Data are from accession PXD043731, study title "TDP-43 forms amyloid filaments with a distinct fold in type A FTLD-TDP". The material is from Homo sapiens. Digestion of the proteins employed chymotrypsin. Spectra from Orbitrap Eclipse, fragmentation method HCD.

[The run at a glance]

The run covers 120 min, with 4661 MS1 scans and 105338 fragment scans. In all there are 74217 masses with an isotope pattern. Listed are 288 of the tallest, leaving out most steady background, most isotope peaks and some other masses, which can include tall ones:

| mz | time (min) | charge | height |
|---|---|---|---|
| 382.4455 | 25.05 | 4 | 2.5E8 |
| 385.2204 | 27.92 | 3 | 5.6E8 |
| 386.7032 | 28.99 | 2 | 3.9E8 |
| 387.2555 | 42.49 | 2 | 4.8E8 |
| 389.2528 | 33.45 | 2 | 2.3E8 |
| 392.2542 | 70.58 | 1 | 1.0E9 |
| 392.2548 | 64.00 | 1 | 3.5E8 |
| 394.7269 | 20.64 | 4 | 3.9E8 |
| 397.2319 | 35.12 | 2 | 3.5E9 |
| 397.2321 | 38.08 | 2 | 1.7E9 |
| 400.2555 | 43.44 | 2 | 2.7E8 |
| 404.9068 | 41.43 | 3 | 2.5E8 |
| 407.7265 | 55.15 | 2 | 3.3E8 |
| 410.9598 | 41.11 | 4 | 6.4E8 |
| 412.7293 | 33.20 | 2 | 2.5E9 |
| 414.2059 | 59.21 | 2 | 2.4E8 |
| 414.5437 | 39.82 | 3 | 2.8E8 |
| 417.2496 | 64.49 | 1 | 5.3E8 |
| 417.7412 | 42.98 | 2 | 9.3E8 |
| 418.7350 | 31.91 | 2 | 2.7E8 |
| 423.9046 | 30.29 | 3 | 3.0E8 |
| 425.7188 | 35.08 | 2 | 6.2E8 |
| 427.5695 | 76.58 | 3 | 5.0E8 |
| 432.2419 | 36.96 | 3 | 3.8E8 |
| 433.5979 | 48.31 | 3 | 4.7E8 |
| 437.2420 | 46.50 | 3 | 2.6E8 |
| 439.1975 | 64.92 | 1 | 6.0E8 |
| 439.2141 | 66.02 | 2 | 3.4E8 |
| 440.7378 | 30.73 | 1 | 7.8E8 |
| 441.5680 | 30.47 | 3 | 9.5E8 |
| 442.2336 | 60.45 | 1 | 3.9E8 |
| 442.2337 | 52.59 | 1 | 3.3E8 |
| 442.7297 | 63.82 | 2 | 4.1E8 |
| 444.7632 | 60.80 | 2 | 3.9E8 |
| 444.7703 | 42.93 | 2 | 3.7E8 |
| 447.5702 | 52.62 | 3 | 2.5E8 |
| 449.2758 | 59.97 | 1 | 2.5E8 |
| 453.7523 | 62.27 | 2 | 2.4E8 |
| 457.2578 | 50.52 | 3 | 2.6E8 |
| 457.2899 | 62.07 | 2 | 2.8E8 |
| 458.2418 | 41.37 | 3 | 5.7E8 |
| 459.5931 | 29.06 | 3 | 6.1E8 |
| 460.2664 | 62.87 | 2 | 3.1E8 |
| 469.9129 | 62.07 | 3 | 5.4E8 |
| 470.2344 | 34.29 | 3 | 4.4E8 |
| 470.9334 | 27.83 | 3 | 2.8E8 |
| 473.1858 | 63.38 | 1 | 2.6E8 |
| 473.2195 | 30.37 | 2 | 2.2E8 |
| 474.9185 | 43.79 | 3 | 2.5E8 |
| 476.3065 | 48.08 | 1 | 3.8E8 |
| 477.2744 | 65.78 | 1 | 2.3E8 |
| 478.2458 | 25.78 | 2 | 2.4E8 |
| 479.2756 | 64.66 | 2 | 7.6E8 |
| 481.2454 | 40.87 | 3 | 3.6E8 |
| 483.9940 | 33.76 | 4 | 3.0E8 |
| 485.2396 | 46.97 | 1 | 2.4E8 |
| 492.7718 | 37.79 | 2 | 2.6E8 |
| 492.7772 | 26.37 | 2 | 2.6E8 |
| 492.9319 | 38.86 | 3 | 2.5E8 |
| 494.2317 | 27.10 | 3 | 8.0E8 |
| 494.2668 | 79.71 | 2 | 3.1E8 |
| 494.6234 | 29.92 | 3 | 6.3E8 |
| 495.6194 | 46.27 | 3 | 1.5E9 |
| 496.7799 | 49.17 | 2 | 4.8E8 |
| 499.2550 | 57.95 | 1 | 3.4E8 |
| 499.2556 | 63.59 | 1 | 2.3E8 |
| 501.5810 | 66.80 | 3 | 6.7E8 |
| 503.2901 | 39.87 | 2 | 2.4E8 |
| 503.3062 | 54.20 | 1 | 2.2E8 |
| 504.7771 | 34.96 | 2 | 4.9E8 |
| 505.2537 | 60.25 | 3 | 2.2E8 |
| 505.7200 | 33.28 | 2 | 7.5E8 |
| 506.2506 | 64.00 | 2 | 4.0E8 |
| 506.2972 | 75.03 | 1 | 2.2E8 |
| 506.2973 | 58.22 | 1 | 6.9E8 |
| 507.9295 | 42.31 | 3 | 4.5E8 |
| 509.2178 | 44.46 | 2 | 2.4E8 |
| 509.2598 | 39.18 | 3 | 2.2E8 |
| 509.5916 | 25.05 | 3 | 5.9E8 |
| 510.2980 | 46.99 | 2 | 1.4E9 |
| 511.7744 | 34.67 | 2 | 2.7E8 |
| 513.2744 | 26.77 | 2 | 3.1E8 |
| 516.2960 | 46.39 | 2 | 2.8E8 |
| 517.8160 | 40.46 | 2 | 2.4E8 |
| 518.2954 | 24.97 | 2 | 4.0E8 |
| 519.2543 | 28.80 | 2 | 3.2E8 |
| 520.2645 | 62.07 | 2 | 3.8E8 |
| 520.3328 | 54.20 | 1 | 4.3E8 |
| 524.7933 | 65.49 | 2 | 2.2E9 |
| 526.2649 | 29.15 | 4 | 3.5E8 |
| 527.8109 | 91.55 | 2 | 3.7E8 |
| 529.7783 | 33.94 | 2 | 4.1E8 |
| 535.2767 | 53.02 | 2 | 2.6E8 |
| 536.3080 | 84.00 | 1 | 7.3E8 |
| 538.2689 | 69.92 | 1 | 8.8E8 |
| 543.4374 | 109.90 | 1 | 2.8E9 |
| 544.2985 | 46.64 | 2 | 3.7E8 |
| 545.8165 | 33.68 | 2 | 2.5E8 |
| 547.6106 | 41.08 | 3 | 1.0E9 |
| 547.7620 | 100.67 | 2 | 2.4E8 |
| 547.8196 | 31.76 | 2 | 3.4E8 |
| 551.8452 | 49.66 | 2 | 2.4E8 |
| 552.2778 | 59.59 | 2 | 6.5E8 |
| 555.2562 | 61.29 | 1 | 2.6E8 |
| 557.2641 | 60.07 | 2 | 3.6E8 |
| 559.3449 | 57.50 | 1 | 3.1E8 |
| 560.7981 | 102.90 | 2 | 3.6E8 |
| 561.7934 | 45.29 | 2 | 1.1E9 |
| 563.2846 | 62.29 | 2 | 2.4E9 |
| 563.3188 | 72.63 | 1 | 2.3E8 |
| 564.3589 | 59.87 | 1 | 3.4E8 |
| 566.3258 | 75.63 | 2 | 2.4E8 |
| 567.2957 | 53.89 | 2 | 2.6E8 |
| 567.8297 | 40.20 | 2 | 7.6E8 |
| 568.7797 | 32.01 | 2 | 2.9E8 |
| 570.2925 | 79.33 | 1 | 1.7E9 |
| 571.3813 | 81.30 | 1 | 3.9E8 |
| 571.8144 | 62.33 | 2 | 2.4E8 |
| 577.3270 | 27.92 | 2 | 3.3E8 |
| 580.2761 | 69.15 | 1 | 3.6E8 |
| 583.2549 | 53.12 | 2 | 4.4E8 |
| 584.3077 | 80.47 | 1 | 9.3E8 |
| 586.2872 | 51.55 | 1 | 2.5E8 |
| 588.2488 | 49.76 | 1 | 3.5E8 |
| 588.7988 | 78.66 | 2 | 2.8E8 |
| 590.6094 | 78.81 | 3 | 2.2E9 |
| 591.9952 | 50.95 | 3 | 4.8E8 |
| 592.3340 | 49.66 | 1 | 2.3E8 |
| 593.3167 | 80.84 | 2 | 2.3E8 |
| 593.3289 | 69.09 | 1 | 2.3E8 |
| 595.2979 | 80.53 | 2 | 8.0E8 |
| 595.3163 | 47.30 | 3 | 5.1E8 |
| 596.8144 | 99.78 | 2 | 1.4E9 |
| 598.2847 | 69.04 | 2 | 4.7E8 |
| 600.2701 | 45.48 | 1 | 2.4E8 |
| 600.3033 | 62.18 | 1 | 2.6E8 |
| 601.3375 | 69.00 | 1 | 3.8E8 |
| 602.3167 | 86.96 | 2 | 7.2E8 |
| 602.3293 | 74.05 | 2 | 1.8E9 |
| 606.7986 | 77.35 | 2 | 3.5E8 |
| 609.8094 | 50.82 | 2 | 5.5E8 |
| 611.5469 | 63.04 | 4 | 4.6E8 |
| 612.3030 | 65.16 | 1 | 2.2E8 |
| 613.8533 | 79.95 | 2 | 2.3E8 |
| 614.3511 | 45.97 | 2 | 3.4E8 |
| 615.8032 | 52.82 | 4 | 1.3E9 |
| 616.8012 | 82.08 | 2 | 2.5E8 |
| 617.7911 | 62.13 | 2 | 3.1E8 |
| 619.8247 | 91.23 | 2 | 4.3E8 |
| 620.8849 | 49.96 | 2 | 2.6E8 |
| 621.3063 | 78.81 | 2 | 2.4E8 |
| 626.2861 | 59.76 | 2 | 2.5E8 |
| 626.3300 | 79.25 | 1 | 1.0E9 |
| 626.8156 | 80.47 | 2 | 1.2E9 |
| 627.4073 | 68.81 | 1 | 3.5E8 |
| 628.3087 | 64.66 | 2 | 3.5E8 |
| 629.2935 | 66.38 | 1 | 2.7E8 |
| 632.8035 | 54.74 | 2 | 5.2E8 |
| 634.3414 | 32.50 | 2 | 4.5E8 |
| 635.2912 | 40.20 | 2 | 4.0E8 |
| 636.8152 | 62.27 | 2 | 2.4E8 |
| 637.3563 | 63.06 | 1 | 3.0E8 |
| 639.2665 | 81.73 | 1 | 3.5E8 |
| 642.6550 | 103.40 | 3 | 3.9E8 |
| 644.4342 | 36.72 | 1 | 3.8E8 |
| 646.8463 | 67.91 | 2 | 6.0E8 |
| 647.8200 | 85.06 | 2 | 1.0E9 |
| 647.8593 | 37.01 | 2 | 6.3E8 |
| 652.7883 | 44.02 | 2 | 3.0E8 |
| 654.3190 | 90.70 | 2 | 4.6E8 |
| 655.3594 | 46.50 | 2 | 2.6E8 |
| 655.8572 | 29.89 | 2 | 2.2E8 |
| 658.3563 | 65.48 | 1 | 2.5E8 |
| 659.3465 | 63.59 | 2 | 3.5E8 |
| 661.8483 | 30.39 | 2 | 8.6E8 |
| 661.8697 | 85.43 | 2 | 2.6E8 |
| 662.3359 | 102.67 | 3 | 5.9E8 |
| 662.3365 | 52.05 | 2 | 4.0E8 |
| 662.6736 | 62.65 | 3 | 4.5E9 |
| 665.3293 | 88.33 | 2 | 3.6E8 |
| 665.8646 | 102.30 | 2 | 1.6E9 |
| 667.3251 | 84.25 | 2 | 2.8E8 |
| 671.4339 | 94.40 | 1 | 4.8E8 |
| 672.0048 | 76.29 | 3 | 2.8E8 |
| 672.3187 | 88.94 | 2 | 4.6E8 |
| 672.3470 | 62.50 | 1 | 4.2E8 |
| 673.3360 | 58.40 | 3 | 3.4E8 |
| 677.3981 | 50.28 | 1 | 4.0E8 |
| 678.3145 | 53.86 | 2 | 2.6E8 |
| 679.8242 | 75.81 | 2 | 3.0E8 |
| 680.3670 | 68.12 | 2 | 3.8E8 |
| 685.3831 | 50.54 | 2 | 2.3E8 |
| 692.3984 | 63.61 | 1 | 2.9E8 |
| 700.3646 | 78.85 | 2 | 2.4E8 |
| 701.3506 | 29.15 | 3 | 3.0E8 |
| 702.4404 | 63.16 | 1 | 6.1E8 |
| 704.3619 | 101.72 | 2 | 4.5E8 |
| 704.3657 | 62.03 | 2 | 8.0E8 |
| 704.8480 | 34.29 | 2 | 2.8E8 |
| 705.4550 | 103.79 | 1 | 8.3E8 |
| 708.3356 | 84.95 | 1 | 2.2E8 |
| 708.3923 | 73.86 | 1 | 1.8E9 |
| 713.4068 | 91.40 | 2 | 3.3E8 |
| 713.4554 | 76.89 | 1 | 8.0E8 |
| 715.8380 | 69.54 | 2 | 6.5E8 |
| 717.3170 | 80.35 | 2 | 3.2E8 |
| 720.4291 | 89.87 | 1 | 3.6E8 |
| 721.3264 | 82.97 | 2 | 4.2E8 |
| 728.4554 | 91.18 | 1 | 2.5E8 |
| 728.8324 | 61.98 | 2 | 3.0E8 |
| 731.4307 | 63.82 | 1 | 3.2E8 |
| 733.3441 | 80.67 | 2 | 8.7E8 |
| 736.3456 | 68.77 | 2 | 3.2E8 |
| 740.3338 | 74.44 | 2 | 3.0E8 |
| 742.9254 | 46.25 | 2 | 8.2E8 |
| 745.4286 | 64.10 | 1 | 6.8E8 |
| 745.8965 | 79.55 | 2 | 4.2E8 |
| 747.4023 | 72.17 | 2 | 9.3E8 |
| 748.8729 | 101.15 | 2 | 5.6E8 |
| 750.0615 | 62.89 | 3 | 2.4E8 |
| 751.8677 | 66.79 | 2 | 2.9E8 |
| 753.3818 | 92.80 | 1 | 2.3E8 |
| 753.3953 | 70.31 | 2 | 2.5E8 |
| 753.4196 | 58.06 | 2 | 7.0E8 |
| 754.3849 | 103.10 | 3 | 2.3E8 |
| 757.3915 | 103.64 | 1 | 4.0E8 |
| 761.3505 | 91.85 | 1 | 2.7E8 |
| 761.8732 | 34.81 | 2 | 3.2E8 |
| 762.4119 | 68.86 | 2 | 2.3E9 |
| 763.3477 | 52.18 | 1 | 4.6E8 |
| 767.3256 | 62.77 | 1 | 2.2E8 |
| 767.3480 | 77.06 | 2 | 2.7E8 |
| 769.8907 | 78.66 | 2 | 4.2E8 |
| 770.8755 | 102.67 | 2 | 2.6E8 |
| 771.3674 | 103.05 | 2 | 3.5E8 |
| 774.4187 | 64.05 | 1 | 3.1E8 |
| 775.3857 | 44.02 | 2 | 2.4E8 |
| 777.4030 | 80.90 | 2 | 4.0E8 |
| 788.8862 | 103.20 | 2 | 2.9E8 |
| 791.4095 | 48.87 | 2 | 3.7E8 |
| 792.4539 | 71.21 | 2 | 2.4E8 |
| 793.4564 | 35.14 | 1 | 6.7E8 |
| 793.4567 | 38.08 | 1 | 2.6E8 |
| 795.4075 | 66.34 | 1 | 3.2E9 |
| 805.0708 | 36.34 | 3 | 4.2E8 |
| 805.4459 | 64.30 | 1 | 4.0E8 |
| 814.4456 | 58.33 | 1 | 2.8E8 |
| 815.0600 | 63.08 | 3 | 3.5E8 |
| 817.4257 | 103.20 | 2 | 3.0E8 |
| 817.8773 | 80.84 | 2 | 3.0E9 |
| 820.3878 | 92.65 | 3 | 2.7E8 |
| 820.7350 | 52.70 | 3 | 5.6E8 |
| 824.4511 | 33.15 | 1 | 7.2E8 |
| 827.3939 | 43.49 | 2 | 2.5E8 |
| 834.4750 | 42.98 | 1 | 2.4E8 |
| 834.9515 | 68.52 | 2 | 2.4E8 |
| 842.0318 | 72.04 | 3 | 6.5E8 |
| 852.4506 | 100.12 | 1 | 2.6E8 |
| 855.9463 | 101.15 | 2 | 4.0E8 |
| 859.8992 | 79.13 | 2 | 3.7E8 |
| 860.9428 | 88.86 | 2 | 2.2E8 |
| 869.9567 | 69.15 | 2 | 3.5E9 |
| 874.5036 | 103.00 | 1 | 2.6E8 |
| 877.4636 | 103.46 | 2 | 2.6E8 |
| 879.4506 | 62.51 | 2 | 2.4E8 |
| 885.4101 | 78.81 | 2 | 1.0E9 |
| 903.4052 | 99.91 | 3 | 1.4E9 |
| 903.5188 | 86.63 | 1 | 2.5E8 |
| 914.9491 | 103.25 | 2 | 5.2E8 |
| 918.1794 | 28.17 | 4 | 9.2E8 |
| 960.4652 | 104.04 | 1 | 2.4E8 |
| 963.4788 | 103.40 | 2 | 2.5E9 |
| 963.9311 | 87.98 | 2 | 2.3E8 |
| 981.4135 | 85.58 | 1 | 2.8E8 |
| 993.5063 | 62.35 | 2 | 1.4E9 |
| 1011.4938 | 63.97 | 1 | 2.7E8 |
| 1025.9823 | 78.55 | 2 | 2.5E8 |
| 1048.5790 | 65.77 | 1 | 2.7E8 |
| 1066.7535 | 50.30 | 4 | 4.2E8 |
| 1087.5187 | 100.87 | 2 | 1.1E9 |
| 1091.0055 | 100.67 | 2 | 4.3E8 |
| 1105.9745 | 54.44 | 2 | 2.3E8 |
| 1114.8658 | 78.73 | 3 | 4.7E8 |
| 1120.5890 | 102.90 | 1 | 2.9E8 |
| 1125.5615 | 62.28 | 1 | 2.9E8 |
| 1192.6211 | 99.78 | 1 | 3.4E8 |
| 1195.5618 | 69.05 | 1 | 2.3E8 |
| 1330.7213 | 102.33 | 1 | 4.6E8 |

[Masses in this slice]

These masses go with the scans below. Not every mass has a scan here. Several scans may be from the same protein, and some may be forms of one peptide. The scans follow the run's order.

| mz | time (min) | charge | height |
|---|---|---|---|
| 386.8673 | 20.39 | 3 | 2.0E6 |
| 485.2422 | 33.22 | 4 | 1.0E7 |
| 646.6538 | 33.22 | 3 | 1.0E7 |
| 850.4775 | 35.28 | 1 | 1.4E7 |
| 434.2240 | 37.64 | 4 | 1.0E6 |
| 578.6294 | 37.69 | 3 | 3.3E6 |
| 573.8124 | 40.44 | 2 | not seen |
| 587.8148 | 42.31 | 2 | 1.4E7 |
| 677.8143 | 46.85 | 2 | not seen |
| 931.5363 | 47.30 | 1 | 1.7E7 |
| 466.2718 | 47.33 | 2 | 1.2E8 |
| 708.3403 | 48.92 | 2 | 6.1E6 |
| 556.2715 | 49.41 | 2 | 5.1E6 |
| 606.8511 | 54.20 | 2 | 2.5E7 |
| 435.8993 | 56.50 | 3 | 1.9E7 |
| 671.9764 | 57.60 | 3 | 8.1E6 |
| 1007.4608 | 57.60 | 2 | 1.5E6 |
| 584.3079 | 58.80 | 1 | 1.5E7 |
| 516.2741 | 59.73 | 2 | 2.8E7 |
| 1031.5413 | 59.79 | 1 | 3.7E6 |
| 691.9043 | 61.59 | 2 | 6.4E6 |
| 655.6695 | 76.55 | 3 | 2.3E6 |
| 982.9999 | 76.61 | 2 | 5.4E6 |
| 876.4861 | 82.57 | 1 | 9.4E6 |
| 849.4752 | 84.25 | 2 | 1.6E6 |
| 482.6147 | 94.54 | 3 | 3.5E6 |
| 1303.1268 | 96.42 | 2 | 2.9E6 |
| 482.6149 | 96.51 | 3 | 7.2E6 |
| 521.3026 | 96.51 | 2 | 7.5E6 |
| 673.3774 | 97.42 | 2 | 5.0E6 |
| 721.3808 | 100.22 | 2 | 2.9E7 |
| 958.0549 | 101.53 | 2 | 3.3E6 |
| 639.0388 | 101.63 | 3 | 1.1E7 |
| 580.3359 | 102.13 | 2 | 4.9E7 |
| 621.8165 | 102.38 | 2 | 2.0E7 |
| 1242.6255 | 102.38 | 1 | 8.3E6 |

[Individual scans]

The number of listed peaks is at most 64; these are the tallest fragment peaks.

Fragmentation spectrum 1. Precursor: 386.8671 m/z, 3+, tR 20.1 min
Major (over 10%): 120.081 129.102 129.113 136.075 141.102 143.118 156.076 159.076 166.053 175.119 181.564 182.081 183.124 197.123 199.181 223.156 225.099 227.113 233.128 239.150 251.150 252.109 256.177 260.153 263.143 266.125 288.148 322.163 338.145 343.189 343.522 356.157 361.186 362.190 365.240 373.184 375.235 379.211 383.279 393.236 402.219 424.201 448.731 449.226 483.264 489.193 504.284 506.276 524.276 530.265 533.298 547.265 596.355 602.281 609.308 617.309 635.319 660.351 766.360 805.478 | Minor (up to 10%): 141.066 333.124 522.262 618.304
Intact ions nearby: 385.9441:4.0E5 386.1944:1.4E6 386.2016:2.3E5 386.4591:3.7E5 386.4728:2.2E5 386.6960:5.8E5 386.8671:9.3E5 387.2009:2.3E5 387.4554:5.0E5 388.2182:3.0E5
What each peak is: 263.143 (y2 +IM), 506.276 (y4 +SR), 635.319 (y5 +E), 766.360 (y6 +M), 530.265 (y8²⁺ +RH), 256.177 (b2 +VR), 393.236 (b3 +H), 197.123 (b3²⁺), 524.276 (b4 +M), 448.731 (b7²⁺ +ESR), 402.219 (y3-NH3), 617.309 (y5-H2O), 239.150 (b2-NH3), 120.081 (b2-NH3²⁺), 365.240 (a3), 373.184 (internal ESR), 129.113 (immonium R)
Best candidate: VRHMESRIM (confident)
Source protein: Protein NipSnap homolog 1 (NIPSNAP1, Q9BPW8)

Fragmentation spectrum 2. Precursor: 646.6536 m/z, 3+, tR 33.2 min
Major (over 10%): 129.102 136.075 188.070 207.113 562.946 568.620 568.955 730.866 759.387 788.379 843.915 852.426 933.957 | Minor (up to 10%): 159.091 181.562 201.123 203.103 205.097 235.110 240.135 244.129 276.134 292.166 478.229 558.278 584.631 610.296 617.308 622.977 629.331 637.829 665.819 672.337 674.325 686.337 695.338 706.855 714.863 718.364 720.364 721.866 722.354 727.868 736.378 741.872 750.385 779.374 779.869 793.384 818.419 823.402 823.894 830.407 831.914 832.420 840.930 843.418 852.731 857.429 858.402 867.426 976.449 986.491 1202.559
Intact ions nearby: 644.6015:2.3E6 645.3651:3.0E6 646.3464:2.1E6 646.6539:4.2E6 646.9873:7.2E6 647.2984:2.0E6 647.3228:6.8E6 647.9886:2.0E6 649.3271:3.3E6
What each peak is: 205.097 (y1 +W), 276.134 (y2 +A), 718.364 (y6), 976.449 (y8 +EE), 610.296 (y10²⁺ +SR), 674.325 (y11²⁺ +Q), 730.866 (y12²⁺ +L), 788.379 (y13²⁺ +D), 852.426 (y14²⁺ +K), 568.620 (y14³⁺), 933.957 (y15²⁺ +Y), 622.977 (y15³⁺), 235.110 (b2 +AY), 478.229 (b4 +KD), 831.914 (b14²⁺), 867.426 (b15²⁺ +A), 721.866 (y12-H2O²⁺), 722.354 (y12-NH3²⁺), 779.374 (y13-H2O²⁺), 779.869 (y13-NH3²⁺), 843.418 (y14-H2O²⁺), 843.915 (y14-NH3²⁺), 823.402 (b14-NH3²⁺), 207.113 (a2), 244.129 (internal KD), 292.166 (internal YK), 136.075 (immonium Y), 159.091 (immonium W), 568.955 (y14³⁺+i), 832.420 (b14²⁺+i)
Best candidate: AYKDLQSREETRNAAW (confident)
Source protein: Protein NipSnap homolog 1 (NIPSNAP1, Q9BPW8)

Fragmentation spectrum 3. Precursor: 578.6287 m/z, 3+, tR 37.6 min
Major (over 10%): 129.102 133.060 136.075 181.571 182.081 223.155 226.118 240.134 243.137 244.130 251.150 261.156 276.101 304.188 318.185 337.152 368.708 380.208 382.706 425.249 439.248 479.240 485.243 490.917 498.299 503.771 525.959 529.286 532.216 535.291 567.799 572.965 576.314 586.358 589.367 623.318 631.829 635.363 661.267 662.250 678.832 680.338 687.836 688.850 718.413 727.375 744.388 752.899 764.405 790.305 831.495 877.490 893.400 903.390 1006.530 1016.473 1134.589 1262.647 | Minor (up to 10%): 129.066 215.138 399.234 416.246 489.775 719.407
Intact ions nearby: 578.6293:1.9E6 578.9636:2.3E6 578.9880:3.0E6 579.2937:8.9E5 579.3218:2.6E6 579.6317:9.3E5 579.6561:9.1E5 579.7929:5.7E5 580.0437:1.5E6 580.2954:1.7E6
What each peak is: 133.060 (y1 +N), 261.156 (y2 +K), 589.367 (y5 +KTV), 718.413 (y6 +E), 831.495 (y7 +L), 416.246 (y7²⁺), 129.066 (b2 +GA), 532.216 (b5 +DKC[Carbamidomethyl]), 661.267 (b6 +E), 790.305 (b7 +E), 903.390 (b8 +L), 1016.473 (b9 +L), 687.836 (b12²⁺ +EKT), 244.130 (y2-NH3), 678.832 (b12-H2O²⁺), 572.965 (parent-NH3³⁺)
Best candidate: GADKC[Carbamidomethyl]EELLEKTVKN (confident)
Source protein: Core histone macro-H2A.1 (MACROH2A1, O75367)

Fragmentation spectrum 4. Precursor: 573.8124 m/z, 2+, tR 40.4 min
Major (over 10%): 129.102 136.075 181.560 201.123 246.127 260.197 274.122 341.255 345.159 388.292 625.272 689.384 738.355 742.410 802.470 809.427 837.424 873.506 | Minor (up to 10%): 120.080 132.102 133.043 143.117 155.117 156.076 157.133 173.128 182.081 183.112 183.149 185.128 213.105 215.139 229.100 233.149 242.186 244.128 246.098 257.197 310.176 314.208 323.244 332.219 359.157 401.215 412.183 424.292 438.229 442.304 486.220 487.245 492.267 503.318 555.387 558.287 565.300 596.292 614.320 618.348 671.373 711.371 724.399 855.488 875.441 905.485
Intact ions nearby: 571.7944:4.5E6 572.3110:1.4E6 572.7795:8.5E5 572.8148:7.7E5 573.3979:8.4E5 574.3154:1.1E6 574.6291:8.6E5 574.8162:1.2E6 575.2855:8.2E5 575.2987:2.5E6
What each peak is: 132.102 (y1 +L), 260.197 (y2 +K), 388.292 (y3 +K), 503.318 (y4 +D), 618.348 (y5 +D), 689.384 (y6 +A), 802.470 (y7 +L), 873.506 (y8 +A), 274.122 (b2 +C[Carbamidomethyl]L), 345.159 (b3 +A), 242.186 (y2-H2O), 671.373 (y6-H2O), 855.488 (y8-H2O), 133.043 (a1), 246.127 (a2), 565.300 (parent-NH3²⁺), 157.133 (internal LA-CO), 185.128 (internal LA), 244.128 (internal DK), 257.197 (internal KK), 359.157 (internal DDK)
Best candidate: C[Carbamidomethyl]LALADDKKL (confident)
Source protein: Core histone macro-H2A.1 (MACROH2A1, O75367)

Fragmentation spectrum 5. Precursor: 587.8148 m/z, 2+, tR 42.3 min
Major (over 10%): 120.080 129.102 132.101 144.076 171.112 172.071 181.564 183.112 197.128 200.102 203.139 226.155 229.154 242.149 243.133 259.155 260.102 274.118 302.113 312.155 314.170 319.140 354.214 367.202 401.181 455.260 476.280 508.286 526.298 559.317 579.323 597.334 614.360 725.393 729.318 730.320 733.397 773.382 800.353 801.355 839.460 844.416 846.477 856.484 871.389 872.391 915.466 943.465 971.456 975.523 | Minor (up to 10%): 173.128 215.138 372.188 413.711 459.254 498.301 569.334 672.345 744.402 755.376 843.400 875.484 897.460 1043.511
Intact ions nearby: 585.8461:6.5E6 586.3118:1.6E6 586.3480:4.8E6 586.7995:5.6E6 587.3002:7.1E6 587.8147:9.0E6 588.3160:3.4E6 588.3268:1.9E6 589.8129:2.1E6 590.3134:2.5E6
What each peak is: 132.101 (y1 +L), 856.484 (y8), 172.071 (b2 +NG), 319.140 (b3 +F), 672.345 (b6 +PKQ), 773.382 (b7 +T), 915.466 (b9 +AA), 1043.511 (b10 +Q), 242.149 (y2-H2O), 243.133 (y2-NH3), 314.170 (y3-NH3), 839.460 (y8-NH3), 302.113 (b3-NH3), 755.376 (b7-H2O), 413.711 (b8-H2O²⁺), 897.460 (b9-H2O), 144.076 (a2), 354.214 (internal PKQ), 372.188 (internal QTAA), 455.260 (internal PKQT), 526.298 (internal PKQTA), 597.334 (internal PKQTAA), 120.080 (immonium F)
Best candidate: NGFPKQTAAQL (confident)
Source protein: Core histone macro-H2A.1 (MACROH2A1, O75367)

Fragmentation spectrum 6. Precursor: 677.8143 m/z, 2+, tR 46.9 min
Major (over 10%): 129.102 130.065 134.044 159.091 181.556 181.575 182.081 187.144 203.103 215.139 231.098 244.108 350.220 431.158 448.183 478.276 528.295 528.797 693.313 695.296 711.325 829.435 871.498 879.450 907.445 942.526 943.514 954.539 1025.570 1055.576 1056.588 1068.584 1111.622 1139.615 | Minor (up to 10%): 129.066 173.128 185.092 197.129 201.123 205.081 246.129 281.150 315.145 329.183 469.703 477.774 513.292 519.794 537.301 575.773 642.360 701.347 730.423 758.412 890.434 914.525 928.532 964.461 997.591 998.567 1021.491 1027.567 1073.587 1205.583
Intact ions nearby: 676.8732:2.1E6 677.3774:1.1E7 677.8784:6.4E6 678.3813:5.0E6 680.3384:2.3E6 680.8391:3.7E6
What each peak is: 134.044 (y1 +D), 205.081 (y2 +A), 448.183 (y4 +WG), 350.220 (b3 +VIH), 711.325 (b6 +C[Carbamidomethyl]NS), 907.445 (b8 +PV), 575.773 (b10²⁺ +WG), 693.313 (b6-H2O), 890.434 (b8-NH3), 879.450 (a8), 315.145 (internal WGA), 159.091 (immonium W)
Best candidate: VIHC[Carbamidomethyl]NSPVWGAD (fairly confident)
Source protein: Core histone macro-H2A.1 (MACROH2A1, O75367)

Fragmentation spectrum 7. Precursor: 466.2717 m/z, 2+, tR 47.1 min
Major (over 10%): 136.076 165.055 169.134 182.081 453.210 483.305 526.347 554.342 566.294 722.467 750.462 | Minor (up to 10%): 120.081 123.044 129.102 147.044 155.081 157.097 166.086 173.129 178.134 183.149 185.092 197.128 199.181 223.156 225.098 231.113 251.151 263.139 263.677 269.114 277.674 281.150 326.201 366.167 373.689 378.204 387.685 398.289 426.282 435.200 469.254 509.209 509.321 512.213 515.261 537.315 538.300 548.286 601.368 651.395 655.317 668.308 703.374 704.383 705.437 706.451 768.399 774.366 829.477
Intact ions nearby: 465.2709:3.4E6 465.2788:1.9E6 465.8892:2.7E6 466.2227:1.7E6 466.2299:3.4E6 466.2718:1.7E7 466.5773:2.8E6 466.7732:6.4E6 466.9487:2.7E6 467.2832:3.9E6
What each peak is: 182.081 (y1 +Y), 281.150 (y2 +V), 378.204 (y3 +P), 426.282 (b4), 483.305 (b5 +G), 554.342 (b6 +A), 277.674 (b6²⁺), 651.395 (b7 +P), 326.201 (b7²⁺), 750.462 (b8 +V), 263.139 (y2-H2O), 537.315 (b6-NH3), 398.289 (a4), 526.347 (a6), 722.467 (a8), 129.102 (internal GV-CO), 157.097 (internal GV), 169.134 (internal PV-CO), 197.128 (internal PV), 136.076 (immonium Y)
Best candidate: RIGVGAPVY (confident)
Source protein: Core histone macro-H2A.1 (MACROH2A1, O75367)

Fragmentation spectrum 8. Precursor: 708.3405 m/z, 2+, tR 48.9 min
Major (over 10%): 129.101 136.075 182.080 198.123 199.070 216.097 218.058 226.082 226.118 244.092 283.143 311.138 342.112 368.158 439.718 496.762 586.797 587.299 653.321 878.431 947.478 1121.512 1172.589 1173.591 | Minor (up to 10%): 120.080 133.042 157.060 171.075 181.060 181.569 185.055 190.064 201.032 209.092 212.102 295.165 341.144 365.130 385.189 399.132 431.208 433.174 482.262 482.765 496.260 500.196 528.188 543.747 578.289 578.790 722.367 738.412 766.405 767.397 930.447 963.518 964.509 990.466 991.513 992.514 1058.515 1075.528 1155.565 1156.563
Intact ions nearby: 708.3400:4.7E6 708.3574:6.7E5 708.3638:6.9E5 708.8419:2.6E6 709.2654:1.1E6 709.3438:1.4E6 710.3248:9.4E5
What each peak is: 182.080 (y1 +Y), 295.165 (y2 +I), 947.478 (y8), 1075.528 (y9 +Q), 1172.589 (y10 +P), 586.797 (y10²⁺), 244.092 (b2 +NE), 341.144 (b3 +P), 722.367 (b6 +QPR), 1121.512 (b10), 930.447 (y8-NH3), 1058.515 (y9-NH3), 1155.565 (y10-NH3), 578.289 (y10-NH3²⁺), 226.082 (b2-H2O), 216.097 (a2), 653.321 (internal PRMGPN), 136.075 (immonium Y), 578.790 (y10-NH3²⁺+i), 587.299 (y10²⁺+i), 1156.563 (y10-NH3+i), 1173.591 (y10+i)
Best candidate: NEPQPRMGPNIY (confident)
Source protein: Protein NipSnap homolog 1 (NIPSNAP1, Q9BPW8)

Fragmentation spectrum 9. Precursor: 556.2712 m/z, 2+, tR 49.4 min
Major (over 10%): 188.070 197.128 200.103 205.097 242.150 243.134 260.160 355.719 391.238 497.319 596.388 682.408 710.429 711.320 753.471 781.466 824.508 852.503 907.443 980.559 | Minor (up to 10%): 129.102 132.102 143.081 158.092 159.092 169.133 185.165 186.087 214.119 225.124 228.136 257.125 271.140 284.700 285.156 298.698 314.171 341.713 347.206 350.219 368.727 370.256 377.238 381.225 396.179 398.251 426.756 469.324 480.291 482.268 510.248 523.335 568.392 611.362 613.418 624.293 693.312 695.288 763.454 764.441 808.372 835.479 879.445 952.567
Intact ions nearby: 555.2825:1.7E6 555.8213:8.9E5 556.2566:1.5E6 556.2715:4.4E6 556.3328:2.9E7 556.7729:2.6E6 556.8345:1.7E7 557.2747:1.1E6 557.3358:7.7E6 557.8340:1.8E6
Compared with scan 6, this peptide measures about 243.09 Da lighter. Recurring here: scan 6's b3, b6 and b8. Shifted by that mass: that scan's y4 to 205.097 (y1 here).
What each peak is: 205.097 (y1 +W), 350.219 (b3 +VIH), 510.248 (b4 +C[Carbamidomethyl]), 624.293 (b5 +N), 711.320 (b6 +S), 808.372 (b7 +P), 907.443 (b8 +V), 693.312 (b6-H2O), 396.179 (b7-NH3²⁺), 185.165 (a2), 879.445 (a8), 159.092 (immonium W)
Best candidate: VIHC[Carbamidomethyl]NSPVW (fairly confident)
Source protein: Core histone macro-H2A.1 (MACROH2A1, O75367)

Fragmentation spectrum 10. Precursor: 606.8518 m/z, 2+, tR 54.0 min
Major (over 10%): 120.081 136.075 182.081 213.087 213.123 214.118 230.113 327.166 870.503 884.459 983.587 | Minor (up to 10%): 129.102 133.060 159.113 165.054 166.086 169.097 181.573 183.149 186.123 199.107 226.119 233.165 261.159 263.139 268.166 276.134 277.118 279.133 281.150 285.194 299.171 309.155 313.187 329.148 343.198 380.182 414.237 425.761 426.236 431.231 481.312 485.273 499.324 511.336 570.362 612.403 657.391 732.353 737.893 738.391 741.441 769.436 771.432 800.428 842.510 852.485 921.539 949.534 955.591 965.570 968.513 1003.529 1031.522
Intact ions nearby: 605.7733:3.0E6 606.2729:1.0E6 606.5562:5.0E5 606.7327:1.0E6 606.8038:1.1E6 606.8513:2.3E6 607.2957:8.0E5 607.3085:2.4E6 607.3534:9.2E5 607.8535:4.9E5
What each peak is: 133.060 (y1 +N), 230.113 (y2 +P), 343.198 (y3 +L), 186.123 (b2 +KG), 285.194 (b3 +V), 499.324 (b5 +TI), 570.362 (b6 +A), 657.391 (b7 +S), 771.432 (b9 +GG), 870.503 (b10 +V), 983.587 (b11 +L), 213.087 (y2-NH3), 169.097 (b2-NH3), 268.166 (b3-NH3), 481.312 (b5-H2O), 852.485 (b10-H2O), 965.570 (b11-H2O), 842.510 (a10), 955.591 (a11), 214.118 (internal GGV)
Best candidate: KGVTIASGGVLPN (confident)
Source protein: Core histone macro-H2A.1 (MACROH2A1, O75367)

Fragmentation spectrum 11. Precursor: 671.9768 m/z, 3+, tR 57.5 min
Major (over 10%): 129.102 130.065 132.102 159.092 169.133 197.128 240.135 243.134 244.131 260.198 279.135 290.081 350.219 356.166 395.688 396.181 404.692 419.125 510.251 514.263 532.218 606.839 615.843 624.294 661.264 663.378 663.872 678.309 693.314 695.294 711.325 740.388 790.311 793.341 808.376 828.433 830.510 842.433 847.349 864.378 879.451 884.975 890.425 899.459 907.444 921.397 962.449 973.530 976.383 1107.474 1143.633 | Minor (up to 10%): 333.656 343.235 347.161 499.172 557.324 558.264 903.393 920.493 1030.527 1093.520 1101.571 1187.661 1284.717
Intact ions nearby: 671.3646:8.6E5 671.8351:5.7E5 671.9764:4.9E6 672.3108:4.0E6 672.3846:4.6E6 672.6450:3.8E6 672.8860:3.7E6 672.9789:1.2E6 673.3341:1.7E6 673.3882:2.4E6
Relative to scan 6, the neutral mass is about 659.29 Da heavier. Shared peaks include scan 6's b3, b6 and b8. Moved by the same mass: scan 6's y1 to 793.341 (y6 here), y2 to 864.378 (y7 here), y4 to 1107.474 (y9 here).
What each peak is: 132.102 (y1 +L), 678.309 (y5), 793.341 (y6 +D), 864.378 (y7 +A), 921.397 (y8 +G), 1107.474 (y9 +W), 350.219 (b3 +VIH), 510.251 (b4 +C[Carbamidomethyl]), 624.294 (b5 +N), 711.325 (b6 +S), 356.166 (b6²⁺), 808.376 (b7 +P), 404.692 (b7²⁺), 907.444 (b8 +V), 1093.520 (b9 +W), 243.134 (y2-H2O), 847.349 (y7-NH3), 903.393 (y8-H2O), 693.314 (b6-H2O), 347.161 (b6-H2O²⁺), 395.688 (b7-H2O²⁺), 396.181 (b7-NH3²⁺), 890.425 (b8-NH3), 879.451 (a8), 169.133 (internal PV-CO), 197.128 (internal PV), 244.131 (internal DK), 290.081 (internal C[Carbamidomethyl]E), 419.125 (internal C[Carbamidomethyl]EE), 499.172 (internal HC[Carbamidomethyl]NS), 159.092 (immonium W)
Best candidate: VIHC[Carbamidomethyl]NSPVWGADKC[Carbamidomethyl]EEL (confident)
Source protein: Core histone macro-H2A.1 (MACROH2A1, O75367)

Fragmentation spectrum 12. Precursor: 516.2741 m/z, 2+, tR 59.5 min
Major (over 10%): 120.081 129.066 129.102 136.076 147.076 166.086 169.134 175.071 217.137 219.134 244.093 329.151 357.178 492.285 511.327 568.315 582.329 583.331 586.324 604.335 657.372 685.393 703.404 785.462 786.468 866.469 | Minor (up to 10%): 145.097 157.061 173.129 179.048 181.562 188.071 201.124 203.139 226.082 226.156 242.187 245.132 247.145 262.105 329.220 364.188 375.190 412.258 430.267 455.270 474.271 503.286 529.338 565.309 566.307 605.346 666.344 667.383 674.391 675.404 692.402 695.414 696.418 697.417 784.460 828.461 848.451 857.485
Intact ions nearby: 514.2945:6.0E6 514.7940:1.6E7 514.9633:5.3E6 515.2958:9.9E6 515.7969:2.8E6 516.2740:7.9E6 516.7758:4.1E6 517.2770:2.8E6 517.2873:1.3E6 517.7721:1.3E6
What each peak is: 166.086 (y1 +F), 329.151 (y2 +Y), 657.372 (y5 +KTV), 857.485 (y7 +SI), 175.071 (b2 +SS), 262.105 (b3 +S), 375.190 (b4 +I), 503.286 (b5 +K), 604.335 (b6 +T), 703.404 (b7 +V), 866.469 (b8 +Y), 157.061 (b2-H2O), 244.093 (b3-H2O), 357.178 (b4-H2O), 586.324 (b6-H2O), 685.393 (b7-H2O), 848.451 (b8-H2O), 147.076 (a2), 675.404 (a7), 173.129 (internal SI-CO), 201.124 (internal SI), 242.187 (internal IK), 329.220 (internal SIK), 364.188 (internal TVY), 430.267 (internal SIKT), 492.285 (internal KTVY), 120.081 (immonium F), 136.076 (immonium Y)
Best candidate: SSSIKTVYF (confident)
Source protein: Core histone macro-H2A.1 (MACROH2A1, O75367)

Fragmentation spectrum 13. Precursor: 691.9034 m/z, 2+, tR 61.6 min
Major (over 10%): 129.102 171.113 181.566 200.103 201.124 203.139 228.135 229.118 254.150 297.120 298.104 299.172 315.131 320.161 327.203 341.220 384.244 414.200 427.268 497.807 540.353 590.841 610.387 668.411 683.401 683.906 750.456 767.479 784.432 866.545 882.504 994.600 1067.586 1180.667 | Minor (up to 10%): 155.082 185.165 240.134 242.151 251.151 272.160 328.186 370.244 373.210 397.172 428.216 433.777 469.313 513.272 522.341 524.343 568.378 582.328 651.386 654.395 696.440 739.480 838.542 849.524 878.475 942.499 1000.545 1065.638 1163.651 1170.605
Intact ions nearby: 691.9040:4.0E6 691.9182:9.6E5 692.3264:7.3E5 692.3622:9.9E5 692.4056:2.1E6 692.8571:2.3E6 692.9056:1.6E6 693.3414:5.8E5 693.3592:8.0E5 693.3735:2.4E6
What each peak is: 203.139 (y2 +IA), 171.113 (b2 +LG), 299.172 (b3 +Q), 427.268 (b4 +K), 540.353 (b5 +L), 668.411 (b6 +Q), 767.479 (b7 +V), 384.244 (b7²⁺), 866.545 (b8 +V), 433.777 (b8²⁺), 994.600 (b9 +Q), 497.807 (b9²⁺), 1065.638 (b10 +A), 1180.667 (b11 +D), 590.841 (b11²⁺), 522.341 (b5-H2O), 651.386 (b6-NH3), 750.456 (b7-NH3), 849.524 (b8-NH3), 1163.651 (b11-NH3), 582.328 (b11-NH3²⁺), 739.480 (a7), 683.401 (parent-NH3²⁺), 200.103 (internal QA), 201.124 (internal DI-CO), 228.135 (internal QV), 229.118 (internal DI), 242.151 (internal LQ), 315.131 (internal QAD), 327.203 (internal QVV), 341.220 (internal LQV), 370.244 (internal QKL), 414.200 (internal VQAD), 428.216 (internal QADI), 469.313 (internal KLQV), 683.906 (parent-NH3²⁺+i)
Best candidate: LGQKLQVVQADIA (confident)
Source protein: Core histone macro-H2A.1 (MACROH2A1, O75367)

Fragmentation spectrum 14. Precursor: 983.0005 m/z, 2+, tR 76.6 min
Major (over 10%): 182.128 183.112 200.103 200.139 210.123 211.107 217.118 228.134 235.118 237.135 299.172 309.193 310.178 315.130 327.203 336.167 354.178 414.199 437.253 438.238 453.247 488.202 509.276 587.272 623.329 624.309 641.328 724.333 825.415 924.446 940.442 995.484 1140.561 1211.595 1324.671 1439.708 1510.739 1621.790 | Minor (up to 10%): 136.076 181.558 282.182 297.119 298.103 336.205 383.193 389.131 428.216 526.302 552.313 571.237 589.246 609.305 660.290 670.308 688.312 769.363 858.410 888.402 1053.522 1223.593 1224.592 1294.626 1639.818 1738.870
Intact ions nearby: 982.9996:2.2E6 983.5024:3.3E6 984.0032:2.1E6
What each peak is: 217.118 (y2 +PT), 354.178 (y3 +H), 453.247 (y4 +V), 552.313 (y5 +V), 825.415 (y8 +SDA), 940.442 (y9 +D), 1053.522 (y10 +I), 1140.561 (y11 +S), 1211.595 (y12 +A), 1324.671 (y13 +I), 1439.708 (y14 +D), 1510.739 (y15 +A), 228.134 (b2 +QV), 327.203 (b3 +V), 526.302 (b5 +QA), 641.328 (b6 +D), 336.167 (y3-H2O), 1621.790 (y16-NH3), 210.123 (b2-H2O), 211.107 (b2-NH3), 309.193 (b3-H2O), 310.178 (b3-NH3), 437.253 (b4-H2O), 438.238 (b4-NH3), 509.276 (b5-NH3), 624.309 (b6-NH3), 200.139 (a2), 200.103 (internal QA), 235.118 (internal HP), 237.135 (internal VH), 299.172 (internal VQA), 315.130 (internal QAD), 336.205 (internal VVH), 389.131 (internal DSDA), 414.199 (internal VQAD), 428.216 (internal QADI)
Best candidate: QVVQADIASIDSDAVVHPT (confident)
Source protein: Core histone macro-H2A.1 (MACROH2A1, O75367)

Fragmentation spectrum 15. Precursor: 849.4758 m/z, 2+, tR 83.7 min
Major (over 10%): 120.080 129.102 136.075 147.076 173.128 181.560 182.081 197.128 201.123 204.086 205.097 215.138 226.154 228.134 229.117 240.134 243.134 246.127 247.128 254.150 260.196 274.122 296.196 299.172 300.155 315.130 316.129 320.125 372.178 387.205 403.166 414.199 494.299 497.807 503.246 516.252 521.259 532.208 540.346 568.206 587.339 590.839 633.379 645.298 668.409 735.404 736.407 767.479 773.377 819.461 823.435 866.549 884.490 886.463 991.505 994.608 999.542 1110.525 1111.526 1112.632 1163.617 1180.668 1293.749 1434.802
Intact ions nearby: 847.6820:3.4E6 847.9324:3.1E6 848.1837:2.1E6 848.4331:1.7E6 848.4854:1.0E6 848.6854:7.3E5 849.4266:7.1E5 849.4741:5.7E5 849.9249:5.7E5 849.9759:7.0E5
Against scan 13, the neutral mass is about 315.14 Da heavier. Shared peaks include scan 13's b5, b6, b7, b8, b9, b9²⁺, b11 and b11²⁺.
What each peak is: 247.128 (y2 +ID), 299.172 (b3 +LGQ), 540.346 (b5 +KL), 668.409 (b6 +Q), 767.479 (b7 +V), 866.549 (b8 +V), 994.608 (b9 +Q), 497.807 (b9²⁺), 1180.668 (b11 +AD), 590.839 (b11²⁺), 1293.749 (b12 +I), 229.117 (y2-H2O), 1434.802 (b14-NH3), 300.155 (internal ADI), 315.130 (internal QAD), 414.199 (internal VQAD)
Best candidate: LGQKLQVVQADIASID (confident)
Source protein: Core histone macro-H2A.1 (MACROH2A1, O75367)

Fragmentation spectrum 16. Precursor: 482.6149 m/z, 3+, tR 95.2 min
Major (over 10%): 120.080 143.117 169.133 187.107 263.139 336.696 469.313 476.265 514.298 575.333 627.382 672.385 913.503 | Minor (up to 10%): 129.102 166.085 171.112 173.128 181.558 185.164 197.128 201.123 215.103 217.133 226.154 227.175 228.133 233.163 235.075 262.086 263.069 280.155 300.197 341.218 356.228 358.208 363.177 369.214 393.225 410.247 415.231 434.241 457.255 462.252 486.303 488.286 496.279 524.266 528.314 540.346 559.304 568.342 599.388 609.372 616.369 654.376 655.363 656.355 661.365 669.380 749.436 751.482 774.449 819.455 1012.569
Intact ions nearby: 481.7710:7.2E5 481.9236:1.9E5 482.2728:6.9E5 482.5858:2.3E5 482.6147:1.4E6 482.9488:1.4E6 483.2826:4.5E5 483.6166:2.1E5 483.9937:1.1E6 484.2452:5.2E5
What each peak is: 263.139 (y2 +ML), 476.265 (y4 +GR), 575.333 (y5 +V), 672.385 (y6 +P), 336.696 (y6²⁺), 819.455 (y7 +F), 358.208 (b4), 415.231 (b5 +G), 514.298 (b6 +V), 627.382 (b7 +I), 774.449 (b8 +F), 655.363 (y6-NH3), 609.372 (b7-H2O), 486.303 (a6), 599.388 (a7), 169.133 (internal PV-CO), 197.128 (internal PV), 228.133 (internal AGV), 341.218 (internal AGVI), 356.228 (internal KAGV), 120.080 (immonium F)
Best candidate: SAKAGVIFPVGRML (confident)
Source protein: Core histone macro-H2A.1 (MACROH2A1, O75367)

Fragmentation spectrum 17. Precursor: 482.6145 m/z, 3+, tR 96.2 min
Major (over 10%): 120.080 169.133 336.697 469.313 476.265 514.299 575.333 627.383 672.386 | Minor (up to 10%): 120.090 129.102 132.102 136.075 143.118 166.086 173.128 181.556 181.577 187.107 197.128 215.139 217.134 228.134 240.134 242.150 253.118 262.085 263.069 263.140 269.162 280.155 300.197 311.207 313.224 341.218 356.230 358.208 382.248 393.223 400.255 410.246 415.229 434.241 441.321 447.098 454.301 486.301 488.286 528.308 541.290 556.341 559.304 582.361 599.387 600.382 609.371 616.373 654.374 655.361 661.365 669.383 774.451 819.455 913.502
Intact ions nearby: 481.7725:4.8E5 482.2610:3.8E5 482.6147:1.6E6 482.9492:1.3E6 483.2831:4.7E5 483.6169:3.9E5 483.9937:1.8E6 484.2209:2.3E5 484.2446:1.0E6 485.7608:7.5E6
Same precursor as scan 16. Shared peaks include that scan's b7, b8, y2, y4, y5, y6, y6²⁺ and y7.
What each peak is: 132.102 (y1 +L), 263.140 (y2 +M), 476.265 (y4 +GR), 575.333 (y5 +V), 672.386 (y6 +P), 336.697 (y6²⁺), 819.455 (y7 +F), 358.208 (b4), 415.229 (b5 +G), 514.299 (b6 +V), 627.383 (b7 +I), 774.451 (b8 +F), 655.361 (y6-NH3), 269.162 (b3-H2O), 609.371 (b7-H2O), 486.301 (a6), 599.387 (a7), 169.133 (internal PV-CO), 197.128 (internal PV), 228.134 (internal AGV), 341.218 (internal AGVI), 356.230 (internal KAGV), 541.290 (internal PVGRM), 120.080 (immonium F)
Best candidate: SAKAGVIFPVGRML (confident)
Source protein: Core histone macro-H2A.1 (MACROH2A1, O75367)

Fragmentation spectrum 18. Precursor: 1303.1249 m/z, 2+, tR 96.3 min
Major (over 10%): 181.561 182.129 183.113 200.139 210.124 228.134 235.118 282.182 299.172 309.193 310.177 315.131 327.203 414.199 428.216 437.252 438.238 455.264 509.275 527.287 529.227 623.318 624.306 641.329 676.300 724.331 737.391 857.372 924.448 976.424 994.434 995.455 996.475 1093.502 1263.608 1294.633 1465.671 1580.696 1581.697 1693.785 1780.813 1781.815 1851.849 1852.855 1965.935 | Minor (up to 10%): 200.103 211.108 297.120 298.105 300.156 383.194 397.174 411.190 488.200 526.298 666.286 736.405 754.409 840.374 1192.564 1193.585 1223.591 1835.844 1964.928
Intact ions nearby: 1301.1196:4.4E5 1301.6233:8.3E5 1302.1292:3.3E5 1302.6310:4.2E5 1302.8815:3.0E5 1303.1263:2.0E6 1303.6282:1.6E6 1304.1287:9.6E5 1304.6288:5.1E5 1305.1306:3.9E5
Compared with scan 14, the neutral mass is about 640.25 Da heavier. Shared peaks include that scan's b2, b3, b5 and b6. Shifted by that mass: scan 14's y2 to 857.372 (y7 here), y3 to 994.434 (y8 here), y4 to 1093.502 (y9 here), y5 to 1192.564 (y10 here), y8 to 1465.671 (y13 here).
What each peak is: 857.372 (y7), 994.434 (y8 +H), 1093.502 (y9 +V), 1192.564 (y10 +V), 1263.608 (y11 +A), 1465.671 (y13 +SD), 1580.696 (y14 +D), 1693.785 (y15 +I), 1780.813 (y16 +S), 1851.849 (y17 +A), 1964.928 (y18 +I), 228.134 (b2 +QV), 327.203 (b3 +V), 455.264 (b4 +Q), 526.298 (b5 +A), 641.329 (b6 +D), 754.409 (b7 +I), 976.424 (y8-H2O), 724.331 (y13-H2O²⁺), 210.124 (b2-H2O), 211.108 (b2-NH3), 309.193 (b3-H2O), 310.177 (b3-NH3), 437.252 (b4-H2O), 438.238 (b4-NH3), 509.275 (b5-NH3), 623.318 (b6-H2O), 624.306 (b6-NH3), 736.405 (b7-H2O), 737.391 (b7-NH3), 200.139 (a2), 1294.633 (parent-NH3²⁺), 200.103 (internal QA), 235.118 (internal HP), 299.172 (internal VQA), 300.156 (internal ADI), 315.131 (internal QAD), 414.199 (internal VQAD), 428.216 (internal QADI), 529.227 (internal PTNTD), 676.300 (internal PTNTDF), 1581.697 (y14+i), 1781.815 (y16+i), 1852.855 (y17+i), 1965.935 (y18+i)
Best candidate: QVVQADIASIDSDAVVHPTNTDFY (confident)
Source protein: Core histone macro-H2A.1 (MACROH2A1, O75367)

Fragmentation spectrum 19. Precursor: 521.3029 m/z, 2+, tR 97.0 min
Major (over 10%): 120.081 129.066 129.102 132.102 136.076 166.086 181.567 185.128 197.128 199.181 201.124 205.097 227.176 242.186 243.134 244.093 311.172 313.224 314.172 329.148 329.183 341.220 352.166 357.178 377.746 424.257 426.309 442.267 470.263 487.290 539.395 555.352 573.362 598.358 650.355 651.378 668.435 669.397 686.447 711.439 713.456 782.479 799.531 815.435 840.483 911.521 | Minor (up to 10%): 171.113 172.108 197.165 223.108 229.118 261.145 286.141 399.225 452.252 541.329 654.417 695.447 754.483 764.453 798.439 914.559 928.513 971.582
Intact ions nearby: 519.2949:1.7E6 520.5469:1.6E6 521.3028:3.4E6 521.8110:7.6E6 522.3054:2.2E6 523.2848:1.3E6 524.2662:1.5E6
What each peak is: 166.086 (y1 +F), 329.148 (y2 +Y), 815.435 (y7), 928.513 (y8 +L), 227.176 (b2 +IL), 426.309 (b4 +KA), 539.395 (b5 +I), 713.456 (b7 +SS), 695.447 (b7-H2O), 199.181 (a2), 313.224 (internal LKA), 120.081 (immonium F), 136.076 (immonium Y)
Best candidate: ILKAISSYF (confident)
Source protein: Core histone macro-H2A.1 (MACROH2A1, O75367)

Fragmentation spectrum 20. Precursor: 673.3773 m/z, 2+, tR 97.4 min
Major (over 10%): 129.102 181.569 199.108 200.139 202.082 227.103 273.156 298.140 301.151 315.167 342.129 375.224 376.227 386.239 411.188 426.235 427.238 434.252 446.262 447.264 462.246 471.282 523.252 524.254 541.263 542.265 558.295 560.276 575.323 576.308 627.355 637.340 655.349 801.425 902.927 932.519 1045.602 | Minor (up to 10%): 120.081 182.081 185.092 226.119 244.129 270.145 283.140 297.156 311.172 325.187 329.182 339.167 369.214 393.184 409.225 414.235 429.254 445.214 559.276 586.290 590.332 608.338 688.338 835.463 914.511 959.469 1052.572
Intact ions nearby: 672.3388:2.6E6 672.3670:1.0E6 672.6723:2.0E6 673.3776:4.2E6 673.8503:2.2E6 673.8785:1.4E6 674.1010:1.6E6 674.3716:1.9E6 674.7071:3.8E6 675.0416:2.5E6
What each peak is: 471.282 (y4), 608.338 (y5 +H), 835.463 (y7 +NI), 932.519 (y8 +P), 1045.602 (y9 +L), 202.082 (b3 +SGG), 301.151 (b4 +V), 414.235 (b5 +L), 590.332 (y5-H2O), 409.225 (y7-H2O²⁺), 914.511 (y8-H2O), 283.140 (b4-H2O), 273.156 (a4), 386.239 (a5)
Best candidate: SGGVLPNIHPELL (fairly confident)
Source protein: Core histone macro-H2A.1 (MACROH2A1, O75367)

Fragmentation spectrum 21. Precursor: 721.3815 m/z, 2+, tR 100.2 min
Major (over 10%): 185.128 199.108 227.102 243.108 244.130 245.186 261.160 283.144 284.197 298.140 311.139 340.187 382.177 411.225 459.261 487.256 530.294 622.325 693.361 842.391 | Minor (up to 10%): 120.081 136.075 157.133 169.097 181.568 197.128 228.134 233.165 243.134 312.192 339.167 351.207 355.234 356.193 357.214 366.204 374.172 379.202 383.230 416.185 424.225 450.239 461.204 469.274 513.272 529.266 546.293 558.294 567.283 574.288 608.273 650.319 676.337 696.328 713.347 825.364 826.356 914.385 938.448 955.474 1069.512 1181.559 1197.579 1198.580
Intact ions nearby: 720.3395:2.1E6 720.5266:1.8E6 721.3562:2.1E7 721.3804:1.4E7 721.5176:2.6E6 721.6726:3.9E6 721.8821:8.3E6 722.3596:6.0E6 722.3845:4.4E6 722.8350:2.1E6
What each peak is: 245.186 (y2 +LL), 185.128 (b2 +LA), 284.197 (b3 +V), 355.234 (b4 +A), 469.274 (b5 +N), 713.347 (b7 +DE), 842.391 (b8 +E), 955.474 (b9 +L), 1069.512 (b10 +N), 1197.579 (b11 +Q), 567.283 (b6-NH3), 825.364 (b8-NH3), 938.448 (b9-NH3), 157.133 (a2), 1198.580 (b11+i)
Best candidate: LAVANDEELNQLL (confident)
Source protein: Core histone macro-H2A.1 (MACROH2A1, O75367) (or a close relative)

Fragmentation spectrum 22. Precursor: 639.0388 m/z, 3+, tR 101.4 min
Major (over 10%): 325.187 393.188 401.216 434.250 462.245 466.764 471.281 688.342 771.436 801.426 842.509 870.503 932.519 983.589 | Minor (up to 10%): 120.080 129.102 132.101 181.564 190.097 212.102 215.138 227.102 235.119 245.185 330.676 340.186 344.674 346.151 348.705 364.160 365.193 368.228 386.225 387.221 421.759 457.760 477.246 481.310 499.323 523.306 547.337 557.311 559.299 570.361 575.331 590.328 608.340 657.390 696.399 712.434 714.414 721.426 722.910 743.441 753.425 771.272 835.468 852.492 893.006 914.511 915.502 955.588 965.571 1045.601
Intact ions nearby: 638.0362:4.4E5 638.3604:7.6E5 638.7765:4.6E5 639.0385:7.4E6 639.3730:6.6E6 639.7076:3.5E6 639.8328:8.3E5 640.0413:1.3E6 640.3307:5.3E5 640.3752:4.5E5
Against scan 20, the neutral mass is about 569.35 Da heavier. Recurring here: that scan's y4, y5, y7, y8 and y9. Moved by the same mass: scan 20's b3 to 771.436 (b9 here), b4 to 870.503 (b10 here), b5 to 983.589 (b11 here).
What each peak is: 132.101 (y1 +L), 245.185 (y2 +L), 471.281 (y4 +PE), 608.340 (y5 +H), 721.426 (y6 +I), 835.468 (y7 +N), 932.519 (y8 +P), 466.764 (y8²⁺), 1045.601 (y9 +L), 523.306 (y9²⁺), 499.323 (b5), 570.361 (b6 +A), 657.390 (b7 +S), 714.414 (b8 +G), 771.436 (b9 +G), 386.225 (b9²⁺), 870.503 (b10 +V), 983.589 (b11 +L), 722.910 (b15²⁺), 590.328 (y5-H2O), 914.511 (y8-H2O), 915.502 (y8-NH3), 457.760 (y8-H2O²⁺), 368.228 (b4-H2O), 481.310 (b5-H2O), 696.399 (b8-H2O), 348.705 (b8-H2O²⁺), 753.425 (b9-H2O), 852.492 (b10-H2O), 965.571 (b11-H2O), 743.441 (a9), 842.509 (a10), 955.588 (a11), 212.102 (internal PN), 215.138 (internal TI), 227.102 (internal PE), 235.119 (internal HP), 325.187 (internal LPN), 340.186 (internal PEL), 346.151 (internal HPE-H2O), 364.160 (internal HPE), 365.193 (internal NIH), 462.245 (internal PNIH), 477.246 (internal IHPE), 559.299 (internal PNIHP), 688.342 (internal PNIHPE)
Best candidate: KGVTIASGGVLPNIHPELL (confident)
Source protein: Core histone macro-H2A.1 (MACROH2A1, O75367)

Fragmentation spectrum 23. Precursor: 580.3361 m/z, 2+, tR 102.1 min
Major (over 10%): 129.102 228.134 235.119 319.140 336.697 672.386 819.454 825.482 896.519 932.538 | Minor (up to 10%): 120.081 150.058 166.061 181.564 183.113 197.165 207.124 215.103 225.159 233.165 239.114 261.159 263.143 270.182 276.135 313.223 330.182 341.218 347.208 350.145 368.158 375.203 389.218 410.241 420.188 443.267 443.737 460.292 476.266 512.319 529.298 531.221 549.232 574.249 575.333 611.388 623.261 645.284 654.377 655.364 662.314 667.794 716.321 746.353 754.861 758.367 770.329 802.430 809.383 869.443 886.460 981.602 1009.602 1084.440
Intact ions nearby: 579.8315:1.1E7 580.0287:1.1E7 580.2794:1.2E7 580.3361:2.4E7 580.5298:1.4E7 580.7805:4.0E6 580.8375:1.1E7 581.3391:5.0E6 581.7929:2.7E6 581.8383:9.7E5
What each peak is: 150.058 (y1 +M), 263.143 (y2 +L), 476.266 (y4 +GR), 575.333 (y5 +V), 672.386 (y6 +P), 336.697 (y6²⁺), 819.454 (y7 +F), 932.538 (y8 +I), 228.134 (b3 +AGV), 341.218 (b4 +I), 655.364 (y6-NH3), 802.430 (y7-NH3), 313.223 (a4), 233.165 (internal IF-CO), 261.159 (internal IF), 270.182 (internal GVI), 120.081 (immonium F)
Best candidate: AGVIFPVGRLM (fairly confident)

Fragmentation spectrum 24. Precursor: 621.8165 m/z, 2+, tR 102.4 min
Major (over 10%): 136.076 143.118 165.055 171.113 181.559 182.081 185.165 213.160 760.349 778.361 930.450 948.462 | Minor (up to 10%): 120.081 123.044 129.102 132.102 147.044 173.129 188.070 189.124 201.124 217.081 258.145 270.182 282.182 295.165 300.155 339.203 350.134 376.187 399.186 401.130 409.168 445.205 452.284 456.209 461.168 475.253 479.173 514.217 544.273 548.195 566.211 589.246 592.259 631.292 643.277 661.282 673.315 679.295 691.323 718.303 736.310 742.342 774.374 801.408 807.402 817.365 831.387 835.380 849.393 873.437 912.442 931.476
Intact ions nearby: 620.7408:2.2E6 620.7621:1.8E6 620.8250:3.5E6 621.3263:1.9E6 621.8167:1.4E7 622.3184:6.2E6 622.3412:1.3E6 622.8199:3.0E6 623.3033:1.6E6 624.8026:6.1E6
What each peak is: 182.081 (y1 +Y), 295.165 (y2 +I), 213.160 (b2 +VL), 475.253 (b4 +FD), 691.323 (b6 +SE), 778.361 (b7 +S), 948.462 (b9 +IG), 544.273 (b5-H2O), 673.315 (b6-H2O), 760.349 (b7-H2O), 873.437 (b8-H2O), 930.450 (b9-H2O), 185.165 (a2), 143.118 (internal IG-CO), 171.113 (internal IG), 173.129 (internal SI-CO), 201.124 (internal SI), 217.081 (internal SE), 258.145 (internal SIG), 350.134 (internal FDS), 376.187 (internal LFD), 120.081 (immonium F), 136.076 (immonium Y)
Best candidate: VLFDSESIGIY (confident)
Source protein: Core histone macro-H2A.1 (MACROH2A1, O75367)

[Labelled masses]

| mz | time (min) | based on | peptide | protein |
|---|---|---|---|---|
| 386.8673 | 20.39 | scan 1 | VRHMESRIM | NIPSNAP1 |
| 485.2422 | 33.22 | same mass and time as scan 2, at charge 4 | AYKDLQSREETRNAAW | NIPSNAP1 |
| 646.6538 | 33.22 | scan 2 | AYKDLQSREETRNAAW | NIPSNAP1 |
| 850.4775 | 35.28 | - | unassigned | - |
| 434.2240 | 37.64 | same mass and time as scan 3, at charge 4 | GADKC[Carbamidomethyl]EELLEKTVKN | MACROH2A1 |
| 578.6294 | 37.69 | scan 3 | GADKC[Carbamidomethyl]EELLEKTVKN | MACROH2A1 |
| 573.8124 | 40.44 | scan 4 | C[Carbamidomethyl]LALADDKKL | MACROH2A1 |
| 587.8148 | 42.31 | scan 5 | NGFPKQTAAQL | MACROH2A1 |
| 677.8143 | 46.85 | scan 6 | VIHC[Carbamidomethyl]NSPVWGAD | MACROH2A1 |
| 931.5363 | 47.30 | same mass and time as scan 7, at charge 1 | RIGVGAPVY | MACROH2A1 |
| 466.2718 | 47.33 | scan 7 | RIGVGAPVY | MACROH2A1 |
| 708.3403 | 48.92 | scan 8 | NEPQPRMGPNIY | NIPSNAP1 |
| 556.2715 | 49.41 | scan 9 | VIHC[Carbamidomethyl]NSPVW | MACROH2A1 |
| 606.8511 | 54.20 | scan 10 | KGVTIASGGVLPN | MACROH2A1 |
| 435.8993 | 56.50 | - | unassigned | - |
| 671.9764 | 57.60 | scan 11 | VIHC[Carbamidomethyl]NSPVWGADKC[Carbamidomethyl]EEL | MACROH2A1 |
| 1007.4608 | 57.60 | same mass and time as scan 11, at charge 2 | VIHC[Carbamidomethyl]NSPVWGADKC[Carbamidomethyl]EEL | MACROH2A1 |
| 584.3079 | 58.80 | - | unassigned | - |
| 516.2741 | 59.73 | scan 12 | SSSIKTVYF | MACROH2A1 |
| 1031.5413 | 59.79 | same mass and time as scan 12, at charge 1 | SSSIKTVYF | MACROH2A1 |
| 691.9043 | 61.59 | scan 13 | LGQKLQVVQADIA | MACROH2A1 |
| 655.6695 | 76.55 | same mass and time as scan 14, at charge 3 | QVVQADIASIDSDAVVHPT | MACROH2A1 |
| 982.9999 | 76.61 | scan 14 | QVVQADIASIDSDAVVHPT | MACROH2A1 |
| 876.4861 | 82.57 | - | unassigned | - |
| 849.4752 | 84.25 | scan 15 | LGQKLQVVQADIASID | MACROH2A1 |
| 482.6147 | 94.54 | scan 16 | SAKAGVIFPVGRML | MACROH2A1 |
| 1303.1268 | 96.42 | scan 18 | QVVQADIASIDSDAVVHPTNTDFY | MACROH2A1 |
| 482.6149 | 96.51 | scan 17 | SAKAGVIFPVGRML | MACROH2A1 |
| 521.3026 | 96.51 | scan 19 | ILKAISSYF | MACROH2A1 |
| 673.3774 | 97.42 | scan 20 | SGGVLPNIHPELL | MACROH2A1 |
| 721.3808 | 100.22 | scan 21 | LAVANDEELNQLL | MACROH2A1 (or a close relative) |
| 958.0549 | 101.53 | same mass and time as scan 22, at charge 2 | KGVTIASGGVLPNIHPELL | MACROH2A1 |
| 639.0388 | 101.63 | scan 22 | KGVTIASGGVLPNIHPELL | MACROH2A1 |
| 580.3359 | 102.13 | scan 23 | AGVIFPVGRLM | - |
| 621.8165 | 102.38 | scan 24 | VLFDSESIGIY | MACROH2A1 |
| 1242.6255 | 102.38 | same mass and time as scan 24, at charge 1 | VLFDSESIGIY | MACROH2A1 |

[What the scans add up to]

- Scans 1, 2 and 8: 3 peptides of Protein NipSnap homolog 1 (NIPSNAP1, Q9BPW8). These scans cover residues 174-185, 236-251 and 267-275 of its 284 residues.
- Scans 3, 4, 5, 6, 7, 9, 10, 11, 12, 13, 14, 15, 16, 17, 18, 19, 20, 21, 22 and 24: 19 peptides of Core histone macro-H2A.1 (MACROH2A1, O75367). These scans cover residues 16-29, 40-48, 83-114, 193-221, 270-303, 316-335 and 340-359 of its 369 residues. 1 of the peptides could also come from a close relative.